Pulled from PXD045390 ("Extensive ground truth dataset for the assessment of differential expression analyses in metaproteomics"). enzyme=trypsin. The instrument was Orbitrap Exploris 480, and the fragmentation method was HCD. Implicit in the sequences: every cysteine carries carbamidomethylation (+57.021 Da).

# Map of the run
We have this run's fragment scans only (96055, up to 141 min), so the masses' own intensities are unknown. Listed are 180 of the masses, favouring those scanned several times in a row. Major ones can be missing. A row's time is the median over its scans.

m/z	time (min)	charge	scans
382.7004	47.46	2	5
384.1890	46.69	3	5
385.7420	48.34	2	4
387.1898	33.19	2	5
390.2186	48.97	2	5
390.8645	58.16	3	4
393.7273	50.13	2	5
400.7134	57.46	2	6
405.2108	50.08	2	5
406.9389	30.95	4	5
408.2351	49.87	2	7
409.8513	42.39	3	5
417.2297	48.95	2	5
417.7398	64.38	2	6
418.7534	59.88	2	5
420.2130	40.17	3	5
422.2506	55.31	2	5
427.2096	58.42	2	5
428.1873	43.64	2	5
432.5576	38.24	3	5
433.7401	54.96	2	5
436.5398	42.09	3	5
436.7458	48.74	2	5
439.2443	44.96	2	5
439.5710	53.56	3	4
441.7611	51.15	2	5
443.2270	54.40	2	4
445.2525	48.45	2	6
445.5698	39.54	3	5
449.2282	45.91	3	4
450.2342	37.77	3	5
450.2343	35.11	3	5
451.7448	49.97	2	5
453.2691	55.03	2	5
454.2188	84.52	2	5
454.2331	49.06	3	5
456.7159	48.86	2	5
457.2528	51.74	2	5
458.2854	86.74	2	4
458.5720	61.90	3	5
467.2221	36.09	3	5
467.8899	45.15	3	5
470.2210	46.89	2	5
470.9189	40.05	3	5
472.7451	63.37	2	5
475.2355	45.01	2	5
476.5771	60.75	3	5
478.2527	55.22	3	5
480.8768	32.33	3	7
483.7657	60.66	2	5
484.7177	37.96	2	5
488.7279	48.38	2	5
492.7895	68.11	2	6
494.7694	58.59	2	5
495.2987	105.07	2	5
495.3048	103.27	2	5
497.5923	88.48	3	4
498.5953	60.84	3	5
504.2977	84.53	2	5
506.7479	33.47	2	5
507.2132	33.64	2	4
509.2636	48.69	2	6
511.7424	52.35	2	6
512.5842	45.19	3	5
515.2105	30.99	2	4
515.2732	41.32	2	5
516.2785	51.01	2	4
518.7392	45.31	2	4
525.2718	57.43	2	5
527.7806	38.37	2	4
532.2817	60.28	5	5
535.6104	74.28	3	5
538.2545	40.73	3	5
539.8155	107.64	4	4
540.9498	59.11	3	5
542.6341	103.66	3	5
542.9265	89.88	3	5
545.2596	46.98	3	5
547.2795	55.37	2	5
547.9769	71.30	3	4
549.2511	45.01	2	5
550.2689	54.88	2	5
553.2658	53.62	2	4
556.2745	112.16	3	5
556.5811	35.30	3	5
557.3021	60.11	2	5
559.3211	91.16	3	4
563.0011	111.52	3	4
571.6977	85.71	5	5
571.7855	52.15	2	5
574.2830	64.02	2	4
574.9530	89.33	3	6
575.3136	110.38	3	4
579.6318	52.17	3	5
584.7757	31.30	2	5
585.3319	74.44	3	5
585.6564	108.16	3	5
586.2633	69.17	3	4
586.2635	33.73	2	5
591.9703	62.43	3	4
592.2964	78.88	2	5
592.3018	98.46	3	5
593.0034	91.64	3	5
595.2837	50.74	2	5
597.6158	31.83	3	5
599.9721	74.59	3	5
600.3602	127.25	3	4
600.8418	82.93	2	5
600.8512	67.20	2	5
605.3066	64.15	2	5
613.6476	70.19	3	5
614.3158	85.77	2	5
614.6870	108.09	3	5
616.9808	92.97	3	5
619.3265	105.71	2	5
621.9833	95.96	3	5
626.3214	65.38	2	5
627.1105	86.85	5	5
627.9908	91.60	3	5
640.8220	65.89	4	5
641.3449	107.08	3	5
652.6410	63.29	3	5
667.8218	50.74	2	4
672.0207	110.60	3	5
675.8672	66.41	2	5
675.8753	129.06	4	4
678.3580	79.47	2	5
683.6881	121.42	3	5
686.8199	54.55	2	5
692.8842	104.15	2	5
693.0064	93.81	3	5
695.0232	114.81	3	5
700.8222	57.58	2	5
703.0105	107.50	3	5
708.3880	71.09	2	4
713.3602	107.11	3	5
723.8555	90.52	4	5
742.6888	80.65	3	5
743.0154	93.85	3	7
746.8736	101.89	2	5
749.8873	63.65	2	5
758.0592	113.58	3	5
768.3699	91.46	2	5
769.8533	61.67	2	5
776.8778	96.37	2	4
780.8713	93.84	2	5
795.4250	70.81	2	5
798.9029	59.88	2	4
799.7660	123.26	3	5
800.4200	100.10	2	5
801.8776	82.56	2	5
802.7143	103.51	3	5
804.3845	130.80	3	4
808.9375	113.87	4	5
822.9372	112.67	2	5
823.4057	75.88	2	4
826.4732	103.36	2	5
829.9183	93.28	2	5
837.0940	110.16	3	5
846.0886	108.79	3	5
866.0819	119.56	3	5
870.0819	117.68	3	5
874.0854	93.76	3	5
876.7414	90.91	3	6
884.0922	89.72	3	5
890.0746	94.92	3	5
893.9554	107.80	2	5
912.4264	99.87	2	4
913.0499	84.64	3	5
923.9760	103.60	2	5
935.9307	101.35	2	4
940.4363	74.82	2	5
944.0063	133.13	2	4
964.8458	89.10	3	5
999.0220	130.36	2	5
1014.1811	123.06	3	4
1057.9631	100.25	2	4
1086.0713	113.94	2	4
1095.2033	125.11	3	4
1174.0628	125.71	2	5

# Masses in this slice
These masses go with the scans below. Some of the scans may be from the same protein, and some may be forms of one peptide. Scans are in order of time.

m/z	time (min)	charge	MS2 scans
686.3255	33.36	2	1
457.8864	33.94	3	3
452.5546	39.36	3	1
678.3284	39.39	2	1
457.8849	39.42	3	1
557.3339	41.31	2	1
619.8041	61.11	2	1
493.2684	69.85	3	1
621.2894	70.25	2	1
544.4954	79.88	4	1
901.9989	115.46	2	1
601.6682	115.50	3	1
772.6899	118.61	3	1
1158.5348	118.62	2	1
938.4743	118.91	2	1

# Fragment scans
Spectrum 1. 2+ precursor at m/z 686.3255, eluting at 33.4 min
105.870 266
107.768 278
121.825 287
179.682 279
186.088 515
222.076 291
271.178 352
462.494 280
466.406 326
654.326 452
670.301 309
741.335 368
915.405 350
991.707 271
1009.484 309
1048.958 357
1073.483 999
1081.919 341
Top candidate: GGAISASSAHM(ox)NPR
Estimated probability: 90%
Source protein: ADP/GDP-polyphosphate phosphotransferase (RL0539, Q1MLX0, Rhizobium johnstonii)
Assigned peaks: 670.301 -> y5, 741.335 -> y6, 915.405 -> y8, 1073.483 -> y10, 186.088 -> b3, 654.326 -> precursor-64^2+

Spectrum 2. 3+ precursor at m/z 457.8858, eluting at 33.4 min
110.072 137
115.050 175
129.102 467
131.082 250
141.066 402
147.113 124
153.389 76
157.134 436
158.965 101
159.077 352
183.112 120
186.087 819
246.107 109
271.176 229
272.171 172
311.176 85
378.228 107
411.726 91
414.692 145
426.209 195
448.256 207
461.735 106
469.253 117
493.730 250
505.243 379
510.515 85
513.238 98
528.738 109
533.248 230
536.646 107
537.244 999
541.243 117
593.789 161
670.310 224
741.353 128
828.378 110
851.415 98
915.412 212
The same neutral mass as scan 1, at another charge and at about the same time. Recurring here: that scan's b3, y5, y6 and y8.
Top candidate: GGAISASSAHM(ox)NPR
Estimated probability: 99%
Source protein: ADP/GDP-polyphosphate phosphotransferase (RL0539, Q1MLX0, Rhizobium johnstonii)
Assigned peaks: 272.171 -> y2, 533.248 -> y4, 670.310 -> y5, 741.353 -> y6, 828.378 -> y7, 414.692 -> y7^2+, 915.412 -> y8, 537.244 -> y10^2+, 593.789 -> y11^2+, 115.050 -> b2, 186.087 -> b3, 493.730 -> b11^2+, 469.253 -> y4-64, 851.415 -> y8-64, 505.243 -> y10-64^2+, 528.738 -> y10-17^2+, 131.082 -> internal-SA-28, 141.066 -> internal-SA-18, 159.077 -> internal-SA, 246.107 -> internal-SAS, 110.072 -> Imm-H

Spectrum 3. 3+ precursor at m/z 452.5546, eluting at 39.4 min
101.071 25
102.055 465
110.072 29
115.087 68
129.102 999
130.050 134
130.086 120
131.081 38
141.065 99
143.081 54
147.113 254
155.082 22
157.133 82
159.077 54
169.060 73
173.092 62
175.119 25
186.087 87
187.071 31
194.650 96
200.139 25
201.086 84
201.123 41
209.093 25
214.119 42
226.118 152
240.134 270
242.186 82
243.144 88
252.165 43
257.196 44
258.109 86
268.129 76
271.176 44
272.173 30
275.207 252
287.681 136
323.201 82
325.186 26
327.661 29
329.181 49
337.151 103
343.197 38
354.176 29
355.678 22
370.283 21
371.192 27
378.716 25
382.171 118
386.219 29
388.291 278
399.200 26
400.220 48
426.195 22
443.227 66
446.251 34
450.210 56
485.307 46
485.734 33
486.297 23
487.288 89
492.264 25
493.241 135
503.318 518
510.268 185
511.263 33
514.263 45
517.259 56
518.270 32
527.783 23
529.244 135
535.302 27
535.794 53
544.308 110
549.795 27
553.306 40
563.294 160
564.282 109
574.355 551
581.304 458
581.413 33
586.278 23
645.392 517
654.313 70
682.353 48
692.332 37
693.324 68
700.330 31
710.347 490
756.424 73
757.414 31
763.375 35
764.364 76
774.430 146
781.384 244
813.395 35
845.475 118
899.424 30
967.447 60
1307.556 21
Against scan 2, this peptide measures about 15.99 Da lighter. Shared peaks include scan 2's b3 and y2. Moved by the same mass, divided by the ion's charge: scan 2's b11^2+ to 485.734, y4 to 517.259, y5 to 654.313, y8 to 899.424, y10^2+ to 529.244.
Top candidate: GGAISASSAHMNPR
Estimated probability: 90%
Source protein: ADP/GDP-polyphosphate phosphotransferase (RL0539, Q1MLX0, Rhizobium johnstonii)
Assigned peaks: 175.119 -> y1, 272.173 -> y2, 386.219 -> y3, 517.259 -> y4, 654.313 -> y5, 327.661 -> y5^2+, 899.424 -> y8, 450.210 -> y8^2+, 529.244 -> y10^2+, 186.087 -> b3, 485.734 -> b11^2+, 110.072 -> Imm-H

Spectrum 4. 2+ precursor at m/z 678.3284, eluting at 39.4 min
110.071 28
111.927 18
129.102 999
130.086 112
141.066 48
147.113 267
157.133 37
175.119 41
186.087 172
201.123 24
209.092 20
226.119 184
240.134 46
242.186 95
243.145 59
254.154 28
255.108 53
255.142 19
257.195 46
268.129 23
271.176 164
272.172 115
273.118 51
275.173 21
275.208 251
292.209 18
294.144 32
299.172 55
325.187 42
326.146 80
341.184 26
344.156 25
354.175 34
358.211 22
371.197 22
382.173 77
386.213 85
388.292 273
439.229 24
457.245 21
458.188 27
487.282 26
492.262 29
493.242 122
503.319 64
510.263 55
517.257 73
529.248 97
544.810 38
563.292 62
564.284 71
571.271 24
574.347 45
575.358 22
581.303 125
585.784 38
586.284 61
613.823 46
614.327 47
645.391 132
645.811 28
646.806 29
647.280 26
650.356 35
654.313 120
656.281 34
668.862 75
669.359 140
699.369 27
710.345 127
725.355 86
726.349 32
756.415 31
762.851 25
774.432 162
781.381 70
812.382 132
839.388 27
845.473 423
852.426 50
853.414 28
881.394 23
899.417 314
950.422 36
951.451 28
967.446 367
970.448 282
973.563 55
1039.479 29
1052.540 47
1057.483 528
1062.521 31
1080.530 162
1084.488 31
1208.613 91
The same neutral mass as scan 3, in a different charge state and at about the same time. Recurring here: scan 3's b3, y1, y2, y3, y4, y5, y8 and y10^2+.
Top candidate: GGAISASSAHMNPR
Estimated probability: 99%
Source protein: ADP/GDP-polyphosphate phosphotransferase (RL0539, Q1MLX0, Rhizobium johnstonii)
Assigned peaks: 175.119 -> y1, 272.172 -> y2, 386.213 -> y3, 517.257 -> y4, 654.313 -> y5, 725.355 -> y6, 812.382 -> y7, 899.417 -> y8, 1057.483 -> y10, 529.248 -> y10^2+, 585.784 -> y11^2+, 186.087 -> b3, 299.172 -> b4, 457.245 -> b6, 839.388 -> b10, 970.448 -> b11, 1084.488 -> b12, 255.142 -> y2-17, 881.394 -> y8-18, 1039.479 -> y10-18, 439.229 -> b6-18, 271.176 -> a4, 110.071 -> Imm-H

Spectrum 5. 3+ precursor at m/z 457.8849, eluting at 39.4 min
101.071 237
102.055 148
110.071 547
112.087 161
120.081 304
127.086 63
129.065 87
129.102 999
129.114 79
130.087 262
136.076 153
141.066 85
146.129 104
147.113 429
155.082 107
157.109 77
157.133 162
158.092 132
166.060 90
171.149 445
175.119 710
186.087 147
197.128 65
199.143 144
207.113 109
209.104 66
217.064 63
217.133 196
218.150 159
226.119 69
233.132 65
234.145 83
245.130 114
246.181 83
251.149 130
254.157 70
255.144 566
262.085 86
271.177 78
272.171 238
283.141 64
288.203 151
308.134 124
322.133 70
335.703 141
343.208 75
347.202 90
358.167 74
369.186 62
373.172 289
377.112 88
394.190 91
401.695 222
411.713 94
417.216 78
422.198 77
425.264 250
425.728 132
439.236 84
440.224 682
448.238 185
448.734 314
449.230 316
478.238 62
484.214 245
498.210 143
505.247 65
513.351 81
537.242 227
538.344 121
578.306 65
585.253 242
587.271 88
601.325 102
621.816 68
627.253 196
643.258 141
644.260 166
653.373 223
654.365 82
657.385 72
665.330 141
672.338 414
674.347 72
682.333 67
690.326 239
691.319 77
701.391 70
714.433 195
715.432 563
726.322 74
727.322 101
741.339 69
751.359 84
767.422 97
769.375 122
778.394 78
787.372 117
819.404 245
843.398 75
Same precursor as scan 2, but 6 min later. The peaks in common include that scan's b3, y2, y6 and y10^2+.
Top candidate: GGAISASSAHM(ox)NPR
Estimated probability: 90%
Source protein: ADP/GDP-polyphosphate phosphotransferase (RL0539, Q1MLX0, Rhizobium johnstonii)
Assigned peaks: 175.119 -> y1, 272.171 -> y2, 741.339 -> y6, 537.242 -> y10^2+, 186.087 -> b3, 157.109 -> y1-18, 255.144 -> y2-17, 369.186 -> y3-17, 158.092 -> a3, 110.071 -> Imm-H, 112.087 -> Imm-R-17, 129.114 -> Imm-R
Another precursor seems to contribute: M(ox)NDIHLR, 2+, precursor 457.73. Ions: 262.085 -> b2, 288.203 -> y2, 377.112 -> b3, 425.264 -> y3, 538.344 -> y4, 627.253 -> b5, 653.373 -> y5

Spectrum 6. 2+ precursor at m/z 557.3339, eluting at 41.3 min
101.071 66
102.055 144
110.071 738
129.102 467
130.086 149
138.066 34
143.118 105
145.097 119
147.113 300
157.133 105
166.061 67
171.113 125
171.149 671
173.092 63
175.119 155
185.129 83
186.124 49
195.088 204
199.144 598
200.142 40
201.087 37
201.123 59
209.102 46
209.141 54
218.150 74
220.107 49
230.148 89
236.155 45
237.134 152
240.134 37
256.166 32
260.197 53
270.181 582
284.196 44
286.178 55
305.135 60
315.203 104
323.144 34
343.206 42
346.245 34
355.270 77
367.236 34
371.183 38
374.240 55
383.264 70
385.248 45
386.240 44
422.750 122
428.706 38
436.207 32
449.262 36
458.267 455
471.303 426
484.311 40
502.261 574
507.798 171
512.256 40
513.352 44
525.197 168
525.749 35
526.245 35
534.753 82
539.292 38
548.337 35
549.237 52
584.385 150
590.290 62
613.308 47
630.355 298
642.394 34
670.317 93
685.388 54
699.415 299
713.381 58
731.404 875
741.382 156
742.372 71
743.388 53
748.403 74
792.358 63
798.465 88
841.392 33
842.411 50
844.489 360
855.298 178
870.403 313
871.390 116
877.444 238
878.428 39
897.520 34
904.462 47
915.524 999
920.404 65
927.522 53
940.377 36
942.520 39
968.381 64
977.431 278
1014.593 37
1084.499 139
Top candidate: VVALTKPTER
Estimated probability: 99%
Source protein: ADP/GDP-polyphosphate phosphotransferase (RL0539, Q1MLX0, Rhizobium johnstonii)
Assigned peaks: 175.119 -> y1, 502.261 -> y4, 630.355 -> y5, 731.404 -> y6, 844.489 -> y7, 422.750 -> y7^2+, 915.524 -> y8, 458.267 -> y8^2+, 1014.593 -> y9, 507.798 -> y9^2+, 199.144 -> b2, 270.181 -> b3, 383.264 -> b4, 484.311 -> b5, 897.520 -> y8-18, 449.262 -> y8-18^2+, 171.149 -> a2, 355.270 -> a4, 143.118 -> internal-VA-28, 157.133 -> internal-AL-28, 171.113 -> internal-VA, 185.129 -> internal-AL, 230.148 -> internal-TK, 284.196 -> internal-VAL, 286.178 -> internal-ALT, 102.055 -> Imm-E

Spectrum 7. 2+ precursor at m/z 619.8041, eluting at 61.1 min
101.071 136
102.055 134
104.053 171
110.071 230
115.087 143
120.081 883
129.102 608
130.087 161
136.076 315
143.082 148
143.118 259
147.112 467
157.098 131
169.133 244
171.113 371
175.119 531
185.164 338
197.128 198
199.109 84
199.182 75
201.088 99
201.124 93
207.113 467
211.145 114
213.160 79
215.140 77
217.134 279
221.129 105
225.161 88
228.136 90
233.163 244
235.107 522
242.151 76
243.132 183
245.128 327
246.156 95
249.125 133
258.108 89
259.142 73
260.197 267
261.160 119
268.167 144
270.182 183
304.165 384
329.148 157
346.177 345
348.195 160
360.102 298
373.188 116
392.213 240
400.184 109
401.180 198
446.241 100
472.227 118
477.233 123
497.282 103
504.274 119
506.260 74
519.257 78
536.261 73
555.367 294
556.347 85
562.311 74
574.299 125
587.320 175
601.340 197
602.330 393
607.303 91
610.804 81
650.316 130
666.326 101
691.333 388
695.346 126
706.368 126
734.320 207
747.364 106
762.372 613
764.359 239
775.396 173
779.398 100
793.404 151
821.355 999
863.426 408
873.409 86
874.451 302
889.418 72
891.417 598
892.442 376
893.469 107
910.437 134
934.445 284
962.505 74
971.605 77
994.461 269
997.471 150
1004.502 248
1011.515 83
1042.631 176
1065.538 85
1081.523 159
Top candidate: GVFLSCQAEAR isolated at M+1
Estimated probability: 90%
Source protein: Short-chain dehydrogenase/reductase (RL2723, Q1MFR1, Rhizobium johnstonii)
Assigned peaks: 175.119 -> y1, 246.156 -> y2, 446.241 -> y4, 574.299 -> y5, 734.320 -> y6, 821.355 -> y7, 934.445 -> y8, 1081.523 -> y9, 157.098 -> b2, 304.165 -> b3, 504.274 -> b5, 129.102 -> a2, 329.148 -> internal-QAE, 348.195 -> internal-FLS, 400.184 -> internal-QAEA, 101.071 -> Imm-Q, 102.055 -> Imm-E, 120.081 -> Imm-F

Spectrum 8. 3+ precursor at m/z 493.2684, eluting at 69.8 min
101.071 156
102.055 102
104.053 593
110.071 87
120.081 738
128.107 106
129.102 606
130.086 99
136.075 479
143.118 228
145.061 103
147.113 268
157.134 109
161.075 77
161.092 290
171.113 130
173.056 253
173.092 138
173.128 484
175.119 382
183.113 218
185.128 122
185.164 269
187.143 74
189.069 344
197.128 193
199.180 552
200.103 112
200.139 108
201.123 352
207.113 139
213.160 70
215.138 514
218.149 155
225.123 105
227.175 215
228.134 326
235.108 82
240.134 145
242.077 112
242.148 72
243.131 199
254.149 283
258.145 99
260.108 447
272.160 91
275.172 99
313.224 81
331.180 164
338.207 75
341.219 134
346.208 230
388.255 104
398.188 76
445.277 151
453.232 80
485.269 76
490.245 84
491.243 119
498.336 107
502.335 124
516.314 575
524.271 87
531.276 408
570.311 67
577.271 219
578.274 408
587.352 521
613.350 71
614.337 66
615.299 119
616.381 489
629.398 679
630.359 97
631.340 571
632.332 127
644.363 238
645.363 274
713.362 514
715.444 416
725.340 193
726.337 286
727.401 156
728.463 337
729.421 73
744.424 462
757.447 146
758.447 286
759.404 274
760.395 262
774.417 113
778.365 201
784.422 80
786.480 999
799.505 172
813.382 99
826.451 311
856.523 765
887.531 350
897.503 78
Top candidate: LKEEDYLAQLQK
Estimated probability: 90%
Source protein: ADP/GDP-polyphosphate phosphotransferase (RL0539, Q1MLX0, Rhizobium johnstonii)
Assigned peaks: 147.113 -> y1, 275.172 -> y2, 388.255 -> y3, 516.314 -> y4, 587.352 -> y5, 615.299 -> b5, 778.365 -> b6, 129.102 -> y1-18, 130.086 -> y1-17, 258.145 -> y2-17, 101.071 -> Imm-Q, 102.055 -> Imm-E, 136.075 -> Imm-Y
Another precursor seems to contribute: GGIIIPDTAK, 2+, precursor 492.79. Ions: 218.149 -> y2, 228.134 -> b3, 341.219 -> b4, 531.276 -> y5, 644.363 -> y6, 757.447 -> y7

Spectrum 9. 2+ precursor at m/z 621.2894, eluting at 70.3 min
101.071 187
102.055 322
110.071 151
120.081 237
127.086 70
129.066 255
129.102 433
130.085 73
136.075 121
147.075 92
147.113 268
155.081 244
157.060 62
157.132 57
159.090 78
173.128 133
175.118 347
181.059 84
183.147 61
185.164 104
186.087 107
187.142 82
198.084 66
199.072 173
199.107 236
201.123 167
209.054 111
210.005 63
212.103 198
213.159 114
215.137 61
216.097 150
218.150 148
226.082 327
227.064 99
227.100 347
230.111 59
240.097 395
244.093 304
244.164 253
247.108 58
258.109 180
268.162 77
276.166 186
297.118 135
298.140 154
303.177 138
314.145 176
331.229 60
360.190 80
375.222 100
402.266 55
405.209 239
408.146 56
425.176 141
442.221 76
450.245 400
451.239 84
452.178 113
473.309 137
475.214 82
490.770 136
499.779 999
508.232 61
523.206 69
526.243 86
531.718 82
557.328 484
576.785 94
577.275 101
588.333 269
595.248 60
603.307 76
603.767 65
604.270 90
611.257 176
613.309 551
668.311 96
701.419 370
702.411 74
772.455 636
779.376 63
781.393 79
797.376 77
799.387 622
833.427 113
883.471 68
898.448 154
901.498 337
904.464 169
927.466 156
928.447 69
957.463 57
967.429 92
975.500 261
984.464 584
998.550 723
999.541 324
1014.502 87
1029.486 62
Top candidate: EQGQWYFQR
Estimated probability: 99%
Source protein: ADP/GDP-polyphosphate phosphotransferase (RL0539, Q1MLX0, Rhizobium johnstonii)
Assigned peaks: 175.118 -> y1, 303.177 -> y2, 450.245 -> y3, 613.309 -> y4, 799.387 -> y5, 984.464 -> y7, 258.109 -> b2, 240.097 -> b2-18, 297.118 -> b3-18, 425.176 -> b4-18, 611.257 -> b5-18, 102.055 -> a1, 230.111 -> a2, 314.145 -> internal-QGQ, 101.071 -> Imm-Q, 120.081 -> Imm-F, 136.075 -> Imm-Y, 159.090 -> Imm-W
Another precursor seems to contribute: ENPEALDAALAK, 2+, precursor 621.32. Ions: 147.113 -> y1, 218.150 -> y2, 244.093 -> b2, 473.309 -> y5, 588.333 -> y6, 701.419 -> y7, 772.455 -> y8, 901.498 -> y9, 998.550 -> y10

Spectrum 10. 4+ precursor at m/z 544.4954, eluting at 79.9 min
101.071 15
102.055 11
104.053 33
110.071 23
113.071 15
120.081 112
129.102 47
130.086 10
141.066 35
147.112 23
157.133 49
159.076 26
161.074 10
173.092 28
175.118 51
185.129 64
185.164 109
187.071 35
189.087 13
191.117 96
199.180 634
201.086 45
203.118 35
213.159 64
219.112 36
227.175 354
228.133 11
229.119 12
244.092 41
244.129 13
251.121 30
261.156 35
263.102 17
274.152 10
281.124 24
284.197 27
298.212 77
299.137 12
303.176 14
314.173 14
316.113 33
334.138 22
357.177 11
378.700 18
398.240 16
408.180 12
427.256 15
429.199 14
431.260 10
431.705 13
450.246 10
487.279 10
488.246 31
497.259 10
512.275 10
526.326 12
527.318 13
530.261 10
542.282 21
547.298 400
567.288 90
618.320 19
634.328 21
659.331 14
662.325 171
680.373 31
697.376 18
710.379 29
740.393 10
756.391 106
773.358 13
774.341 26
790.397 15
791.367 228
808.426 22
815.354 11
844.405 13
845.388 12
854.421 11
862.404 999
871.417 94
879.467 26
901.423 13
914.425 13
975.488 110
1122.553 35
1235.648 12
Top candidate: none found
Seems to contain ions of: LLAEDPFQR, 2+, precursor 544.79. Ions: 175.118 -> y1, 227.175 -> b2, 298.212 -> b3, 303.176 -> y2, 427.256 -> b4, 450.246 -> y3, 542.282 -> b5, 547.298 -> y4, 662.325 -> y5, 791.367 -> y6, 862.404 -> y7, 975.488 -> y8

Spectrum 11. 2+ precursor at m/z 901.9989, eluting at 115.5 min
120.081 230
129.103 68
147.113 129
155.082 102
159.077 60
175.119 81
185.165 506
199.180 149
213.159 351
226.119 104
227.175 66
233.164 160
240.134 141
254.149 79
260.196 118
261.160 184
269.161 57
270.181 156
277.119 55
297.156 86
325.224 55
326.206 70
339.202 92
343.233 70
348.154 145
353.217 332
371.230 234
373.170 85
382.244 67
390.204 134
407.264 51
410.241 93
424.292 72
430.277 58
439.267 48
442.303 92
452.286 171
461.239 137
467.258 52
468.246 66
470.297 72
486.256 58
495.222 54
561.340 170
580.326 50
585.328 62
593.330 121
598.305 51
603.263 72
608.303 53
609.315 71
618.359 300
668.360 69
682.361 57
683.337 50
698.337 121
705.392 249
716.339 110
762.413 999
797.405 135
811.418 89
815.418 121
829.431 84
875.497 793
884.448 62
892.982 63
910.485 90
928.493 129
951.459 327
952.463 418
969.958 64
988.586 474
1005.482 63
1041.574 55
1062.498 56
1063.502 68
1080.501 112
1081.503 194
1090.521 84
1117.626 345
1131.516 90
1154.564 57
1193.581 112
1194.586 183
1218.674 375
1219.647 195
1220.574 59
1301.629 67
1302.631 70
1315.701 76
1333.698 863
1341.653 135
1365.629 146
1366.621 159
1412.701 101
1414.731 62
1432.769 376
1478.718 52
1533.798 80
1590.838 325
Top candidate: VLGTVDTEIIGSGPGFLK
Estimated probability: 99%
Source protein: ADP/GDP-polyphosphate phosphotransferase (RL0539, Q1MLX0, Rhizobium johnstonii)
Assigned peaks: 147.113 -> y1, 260.196 -> y2, 407.264 -> y3, 561.340 -> y5, 618.359 -> y6, 705.392 -> y7, 762.413 -> y8, 875.497 -> y9, 988.586 -> y10, 1117.626 -> y11, 1218.674 -> y12, 1333.698 -> y13, 1432.769 -> y14, 1590.838 -> y16, 213.159 -> b2, 270.181 -> b3, 371.230 -> b4, 470.297 -> b5, 585.328 -> b6, 815.418 -> b8, 928.493 -> b9, 1041.574 -> b10, 129.103 -> y1-18, 1315.701 -> y13-18, 353.217 -> b4-18, 452.286 -> b5-18, 668.360 -> b7-18, 797.405 -> b8-18, 910.485 -> b9-18, 185.165 -> a2, 343.233 -> a4, 442.303 -> a5, 155.082 -> internal-GP, 159.077 -> internal-GT, 233.164 -> internal-FL-28, 261.160 -> internal-FL, 373.170 -> internal-GTVD, 120.081 -> Imm-F
Another precursor seems to contribute: LLGPAAGLAAESTAIFSGSTGM(ox)HDLAAR, 3+, precursor 901.13. Ions: 175.119 -> y1, 227.175 -> b2, 430.277 -> y4, 682.361 -> y6, 1131.516 -> y11, 1365.629 -> y13

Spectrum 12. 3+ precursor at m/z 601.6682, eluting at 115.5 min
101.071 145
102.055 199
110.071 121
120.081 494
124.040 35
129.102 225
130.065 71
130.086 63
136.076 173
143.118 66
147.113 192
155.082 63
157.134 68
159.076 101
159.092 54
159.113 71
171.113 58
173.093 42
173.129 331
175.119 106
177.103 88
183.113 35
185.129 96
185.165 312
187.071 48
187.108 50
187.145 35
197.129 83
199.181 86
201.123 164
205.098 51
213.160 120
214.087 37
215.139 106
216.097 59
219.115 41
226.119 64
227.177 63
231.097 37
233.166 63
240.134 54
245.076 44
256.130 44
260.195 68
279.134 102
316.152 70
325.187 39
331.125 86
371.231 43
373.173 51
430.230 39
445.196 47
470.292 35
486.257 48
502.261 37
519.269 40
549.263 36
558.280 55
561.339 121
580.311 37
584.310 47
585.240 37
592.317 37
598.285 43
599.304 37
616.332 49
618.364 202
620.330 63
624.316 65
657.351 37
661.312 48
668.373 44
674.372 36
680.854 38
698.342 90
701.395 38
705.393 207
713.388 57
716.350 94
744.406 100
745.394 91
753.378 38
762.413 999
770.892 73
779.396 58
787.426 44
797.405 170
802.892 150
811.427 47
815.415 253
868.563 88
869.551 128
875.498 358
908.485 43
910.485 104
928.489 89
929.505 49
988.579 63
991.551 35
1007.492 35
The same neutral mass as scan 11, at another charge and at about the same time. The peaks in common include that scan's y1, y2, y5, y6, y7, y8, y9 and y10.
Top candidate: VLGTVDTEIIGSGPGFLK
Estimated probability: 99%
Source protein: ADP/GDP-polyphosphate phosphotransferase (RL0539, Q1MLX0, Rhizobium johnstonii)
Assigned peaks: 147.113 -> y1, 260.195 -> y2, 561.339 -> y5, 618.364 -> y6, 705.393 -> y7, 762.413 -> y8, 875.498 -> y9, 988.579 -> y10, 213.160 -> b2, 371.231 -> b4, 470.292 -> b5, 815.415 -> b8, 129.102 -> y1-18, 130.086 -> y1-17, 744.406 -> y8-18, 745.394 -> y8-17, 797.405 -> b8-18, 910.485 -> b9-18, 185.165 -> a2, 143.118 -> internal-LG-28, 155.082 -> internal-GP, 159.076 -> internal-GT, 171.113 -> internal-LG, 173.129 -> internal-TV-28, 177.103 -> internal-GF-28, 183.113 -> internal-TV-18, 199.181 -> internal-II-28, 201.123 -> internal-TV, 205.098 -> internal-GF, 227.177 -> internal-II, 231.097 -> internal-TE, 316.152 -> internal-TVD, 373.173 -> internal-GTVD, 445.196 -> internal-VDTE, 102.055 -> Imm-E, 120.081 -> Imm-F

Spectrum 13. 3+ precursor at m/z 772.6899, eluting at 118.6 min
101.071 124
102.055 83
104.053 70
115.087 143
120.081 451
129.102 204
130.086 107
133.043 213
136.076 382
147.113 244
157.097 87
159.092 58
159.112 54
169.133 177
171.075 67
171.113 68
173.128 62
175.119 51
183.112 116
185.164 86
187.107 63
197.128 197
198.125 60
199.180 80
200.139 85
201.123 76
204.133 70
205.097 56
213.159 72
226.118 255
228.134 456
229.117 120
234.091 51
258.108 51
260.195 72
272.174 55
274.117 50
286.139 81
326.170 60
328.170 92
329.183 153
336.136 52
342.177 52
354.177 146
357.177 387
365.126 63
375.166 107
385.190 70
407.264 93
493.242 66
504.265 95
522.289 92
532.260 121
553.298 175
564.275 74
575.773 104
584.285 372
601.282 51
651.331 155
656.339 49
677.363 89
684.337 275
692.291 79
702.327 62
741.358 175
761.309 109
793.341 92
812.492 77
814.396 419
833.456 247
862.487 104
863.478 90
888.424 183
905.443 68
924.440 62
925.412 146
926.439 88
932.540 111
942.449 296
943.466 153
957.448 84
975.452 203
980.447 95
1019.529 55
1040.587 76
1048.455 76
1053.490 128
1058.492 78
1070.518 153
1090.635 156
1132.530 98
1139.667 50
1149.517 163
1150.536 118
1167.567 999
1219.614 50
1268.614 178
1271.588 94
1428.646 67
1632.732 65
Top candidate: AGVEPVMGFCTPQQYEDFLK
Estimated probability: 99%
Source protein: ADP/GDP-polyphosphate phosphotransferase (RL0539, Q1MLX0, Rhizobium johnstonii)
Assigned peaks: 147.113 -> y1, 260.195 -> y2, 407.264 -> y3, 204.133 -> y3^2+, 522.289 -> y4, 651.331 -> y5, 326.170 -> y5^2+, 814.396 -> y6, 942.449 -> y7, 1070.518 -> y8, 1167.567 -> y9, 584.285 -> y9^2+, 1268.614 -> y10, 1428.646 -> y11, 1632.732 -> y13, 980.447 -> y16^2+, 228.134 -> b3, 357.177 -> b4, 553.298 -> b6, 684.337 -> b7, 741.358 -> b8, 888.424 -> b9, 1048.455 -> b10, 1149.517 -> b11, 129.102 -> y1-18, 130.086 -> y1-17, 924.440 -> y7-18, 1053.490 -> y8-17, 1150.536 -> y9-17, 575.773 -> y9-17^2+, 101.071 -> a2, 200.139 -> a3, 329.183 -> a4, 656.339 -> a7, 157.097 -> internal-GV, 169.133 -> internal-PV-28, 197.128 -> internal-PV, 198.125 -> internal-PQ-28, 201.123 -> internal-VE-28, 205.097 -> internal-GF, 226.118 -> internal-PQ, 229.117 -> internal-VE, 286.139 -> internal-GVE, 328.170 -> internal-PVM, 336.136 -> internal-MGF, 354.177 -> internal-PQQ, 365.126 -> internal-GFC, 385.190 -> internal-PVMG, 532.260 -> internal-PVMGF, 692.291 -> internal-PVMGFC, 761.309 -> internal-PQQYED, 102.055 -> Imm-E, 104.053 -> Imm-M, 120.081 -> Imm-F, 133.043 -> Imm-C(cam), 136.076 -> Imm-Y

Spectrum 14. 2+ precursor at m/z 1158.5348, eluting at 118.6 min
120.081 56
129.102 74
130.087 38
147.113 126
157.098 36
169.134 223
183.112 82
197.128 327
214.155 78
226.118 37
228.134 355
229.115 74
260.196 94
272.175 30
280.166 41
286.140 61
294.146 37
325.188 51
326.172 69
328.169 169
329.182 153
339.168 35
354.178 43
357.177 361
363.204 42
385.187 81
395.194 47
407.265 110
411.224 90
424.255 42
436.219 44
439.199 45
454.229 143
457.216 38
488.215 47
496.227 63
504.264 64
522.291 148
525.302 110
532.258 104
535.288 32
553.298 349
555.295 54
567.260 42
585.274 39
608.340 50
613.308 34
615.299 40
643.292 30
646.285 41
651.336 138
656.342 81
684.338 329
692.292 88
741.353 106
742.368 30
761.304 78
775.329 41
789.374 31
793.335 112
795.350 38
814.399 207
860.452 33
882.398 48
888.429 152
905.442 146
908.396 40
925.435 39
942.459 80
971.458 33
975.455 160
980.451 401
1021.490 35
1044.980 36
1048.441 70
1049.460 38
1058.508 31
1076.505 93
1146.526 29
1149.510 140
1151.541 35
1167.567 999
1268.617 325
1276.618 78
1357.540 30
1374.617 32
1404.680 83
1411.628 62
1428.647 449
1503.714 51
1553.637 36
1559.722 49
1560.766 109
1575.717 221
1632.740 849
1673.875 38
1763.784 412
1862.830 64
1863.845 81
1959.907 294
The same neutral mass as scan 13, at another charge and at about the same time. Shared peaks include that scan's y5, y6, y7, y9, y10, y11, y13 and y16^2+.
Top candidate: AGVEPVMGFCTPQQYEDFLK
Estimated probability: 99%
Source protein: ADP/GDP-polyphosphate phosphotransferase (RL0539, Q1MLX0, Rhizobium johnstonii)
Assigned peaks: 147.113 -> y1, 260.196 -> y2, 407.265 -> y3, 522.291 -> y4, 651.336 -> y5, 814.399 -> y6, 942.459 -> y7, 1167.567 -> y9, 1268.617 -> y10, 1428.647 -> y11, 1575.717 -> y12, 1632.740 -> y13, 1763.784 -> y14, 882.398 -> y14^2+, 1862.830 -> y15, 1959.907 -> y16, 980.451 -> y16^2+, 1044.980 -> y17^2+, 228.134 -> b3, 357.177 -> b4, 454.229 -> b5, 553.298 -> b6, 684.338 -> b7, 741.353 -> b8, 888.429 -> b9, 1149.510 -> b11, 1374.617 -> b13, 129.102 -> y1-18, 130.087 -> y1-17, 925.435 -> y7-17, 1411.628 -> y11-17, 971.458 -> y16-18^2+, 339.168 -> b4-18, 436.219 -> b5-18, 535.288 -> b6-18, 329.182 -> a4, 525.302 -> a6, 656.342 -> a7, 157.098 -> internal-GV, 169.134 -> internal-PV-28, 197.128 -> internal-PV, 226.118 -> internal-PQ, 286.140 -> internal-GVE, 326.172 -> internal-VEP, 328.169 -> internal-PVM, 354.178 -> internal-PQQ, 532.258 -> internal-PVMGF, 646.285 -> internal-PQQYE, 692.292 -> internal-PVMGFC, 120.081 -> Imm-F, 1863.845 -> y15 M+1

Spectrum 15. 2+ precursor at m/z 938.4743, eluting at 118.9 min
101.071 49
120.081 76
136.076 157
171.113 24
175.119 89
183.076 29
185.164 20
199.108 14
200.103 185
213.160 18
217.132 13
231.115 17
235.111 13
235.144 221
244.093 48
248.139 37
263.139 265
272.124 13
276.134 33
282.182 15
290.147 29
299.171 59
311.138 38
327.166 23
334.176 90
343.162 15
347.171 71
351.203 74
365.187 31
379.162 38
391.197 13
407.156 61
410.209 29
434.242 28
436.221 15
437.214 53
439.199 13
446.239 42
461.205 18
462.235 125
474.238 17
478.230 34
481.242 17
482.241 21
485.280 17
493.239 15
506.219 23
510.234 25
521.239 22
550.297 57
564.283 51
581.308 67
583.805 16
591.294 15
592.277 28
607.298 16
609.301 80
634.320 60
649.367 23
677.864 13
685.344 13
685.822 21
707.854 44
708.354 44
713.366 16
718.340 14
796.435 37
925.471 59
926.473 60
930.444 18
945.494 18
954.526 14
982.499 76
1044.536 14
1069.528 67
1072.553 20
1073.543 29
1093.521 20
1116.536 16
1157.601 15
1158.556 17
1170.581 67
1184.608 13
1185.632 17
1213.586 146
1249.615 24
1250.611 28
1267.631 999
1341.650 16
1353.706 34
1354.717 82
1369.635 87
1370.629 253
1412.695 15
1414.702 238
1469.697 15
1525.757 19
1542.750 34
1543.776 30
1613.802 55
Top candidate: YVAQFPTSGEFVLFDR
Estimated probability: 90%
Source protein: ADP/GDP-polyphosphate phosphotransferase (RL0539, Q1MLX0, Rhizobium johnstonii)
Assigned peaks: 175.119 -> y1, 290.147 -> y2, 437.214 -> y3, 550.297 -> y4, 649.367 -> y5, 796.435 -> y6, 925.471 -> y7, 982.499 -> y8, 1069.528 -> y9, 1170.581 -> y10, 1267.631 -> y11, 634.320 -> y11^2+, 1414.702 -> y12, 707.854 -> y12^2+, 1542.750 -> y13, 1613.802 -> y14, 263.139 -> b2, 334.176 -> b3, 462.235 -> b4, 609.301 -> b5, 1249.615 -> y11-18, 1250.611 -> y11-17, 591.294 -> b5-18, 592.277 -> b5-17, 235.144 -> a2, 434.242 -> a4, 581.308 -> a5, 171.113 -> internal-VA, 199.108 -> internal-PT, 200.103 -> internal-AQ, 248.139 -> internal-QF-28, 276.134 -> internal-QF, 299.171 -> internal-VAQ, 343.162 -> internal-PTSG, 347.171 -> internal-AQF, 446.239 -> internal-VAQF, 474.238 -> internal-QFPT, 101.071 -> Imm-Q, 120.081 -> Imm-F, 136.076 -> Imm-Y, 708.354 -> y12^2+ M+1, 926.473 -> y7 M+1
Another precursor seems to contribute: VLAANSDVIATEFAAQPSSEQYSLFR, 3+, precursor 938.80. Ions: 213.160 -> b2, 954.526 -> b10, 1116.536 -> y9, 1184.608 -> b12, 1213.586 -> y10, 1341.650 -> y11

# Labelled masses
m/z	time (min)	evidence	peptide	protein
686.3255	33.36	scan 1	GGAISASSAHM(ox)NPR	ADP/GDP-polyphosphate phosphotransferase (Q1MLX0)
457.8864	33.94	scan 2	GGAISASSAHM(ox)NPR	ADP/GDP-polyphosphate phosphotransferase (Q1MLX0)
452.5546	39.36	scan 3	GGAISASSAHMNPR	ADP/GDP-polyphosphate phosphotransferase (Q1MLX0)
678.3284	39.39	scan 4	GGAISASSAHMNPR	ADP/GDP-polyphosphate phosphotransferase (Q1MLX0)
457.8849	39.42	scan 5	GGAISASSAHM(ox)NPR	ADP/GDP-polyphosphate phosphotransferase (Q1MLX0)
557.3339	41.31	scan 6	VVALTKPTER	ADP/GDP-polyphosphate phosphotransferase (Q1MLX0)
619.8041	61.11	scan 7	GVFLSCQAEAR isolated at M+1	Short-chain dehydrogenase/reductase (Q1MFR1)
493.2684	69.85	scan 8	LKEEDYLAQLQK	ADP/GDP-polyphosphate phosphotransferase (Q1MLX0)
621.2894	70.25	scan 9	EQGQWYFQR	ADP/GDP-polyphosphate phosphotransferase (Q1MLX0)
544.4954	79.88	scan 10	unassigned	-
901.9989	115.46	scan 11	VLGTVDTEIIGSGPGFLK	ADP/GDP-polyphosphate phosphotransferase (Q1MLX0)
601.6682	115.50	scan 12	VLGTVDTEIIGSGPGFLK	ADP/GDP-polyphosphate phosphotransferase (Q1MLX0)
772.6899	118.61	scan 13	AGVEPVMGFCTPQQYEDFLK	ADP/GDP-polyphosphate phosphotransferase (Q1MLX0)
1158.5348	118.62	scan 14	AGVEPVMGFCTPQQYEDFLK	ADP/GDP-polyphosphate phosphotransferase (Q1MLX0)
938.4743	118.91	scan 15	YVAQFPTSGEFVLFDR	ADP/GDP-polyphosphate phosphotransferase (Q1MLX0)

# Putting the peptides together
- Scans 1, 2, 3, 4, 5, 6, 8, 9, 11, 12, 13, 14 and 15: 7 peptides of ADP/GDP-polyphosphate phosphotransferase (RL0539, Q1MLX0, Rhizobium johnstonii). These scans cover residues 48-59, 91-104, 108-142, 148-167 and 276-293 of its 293 residues.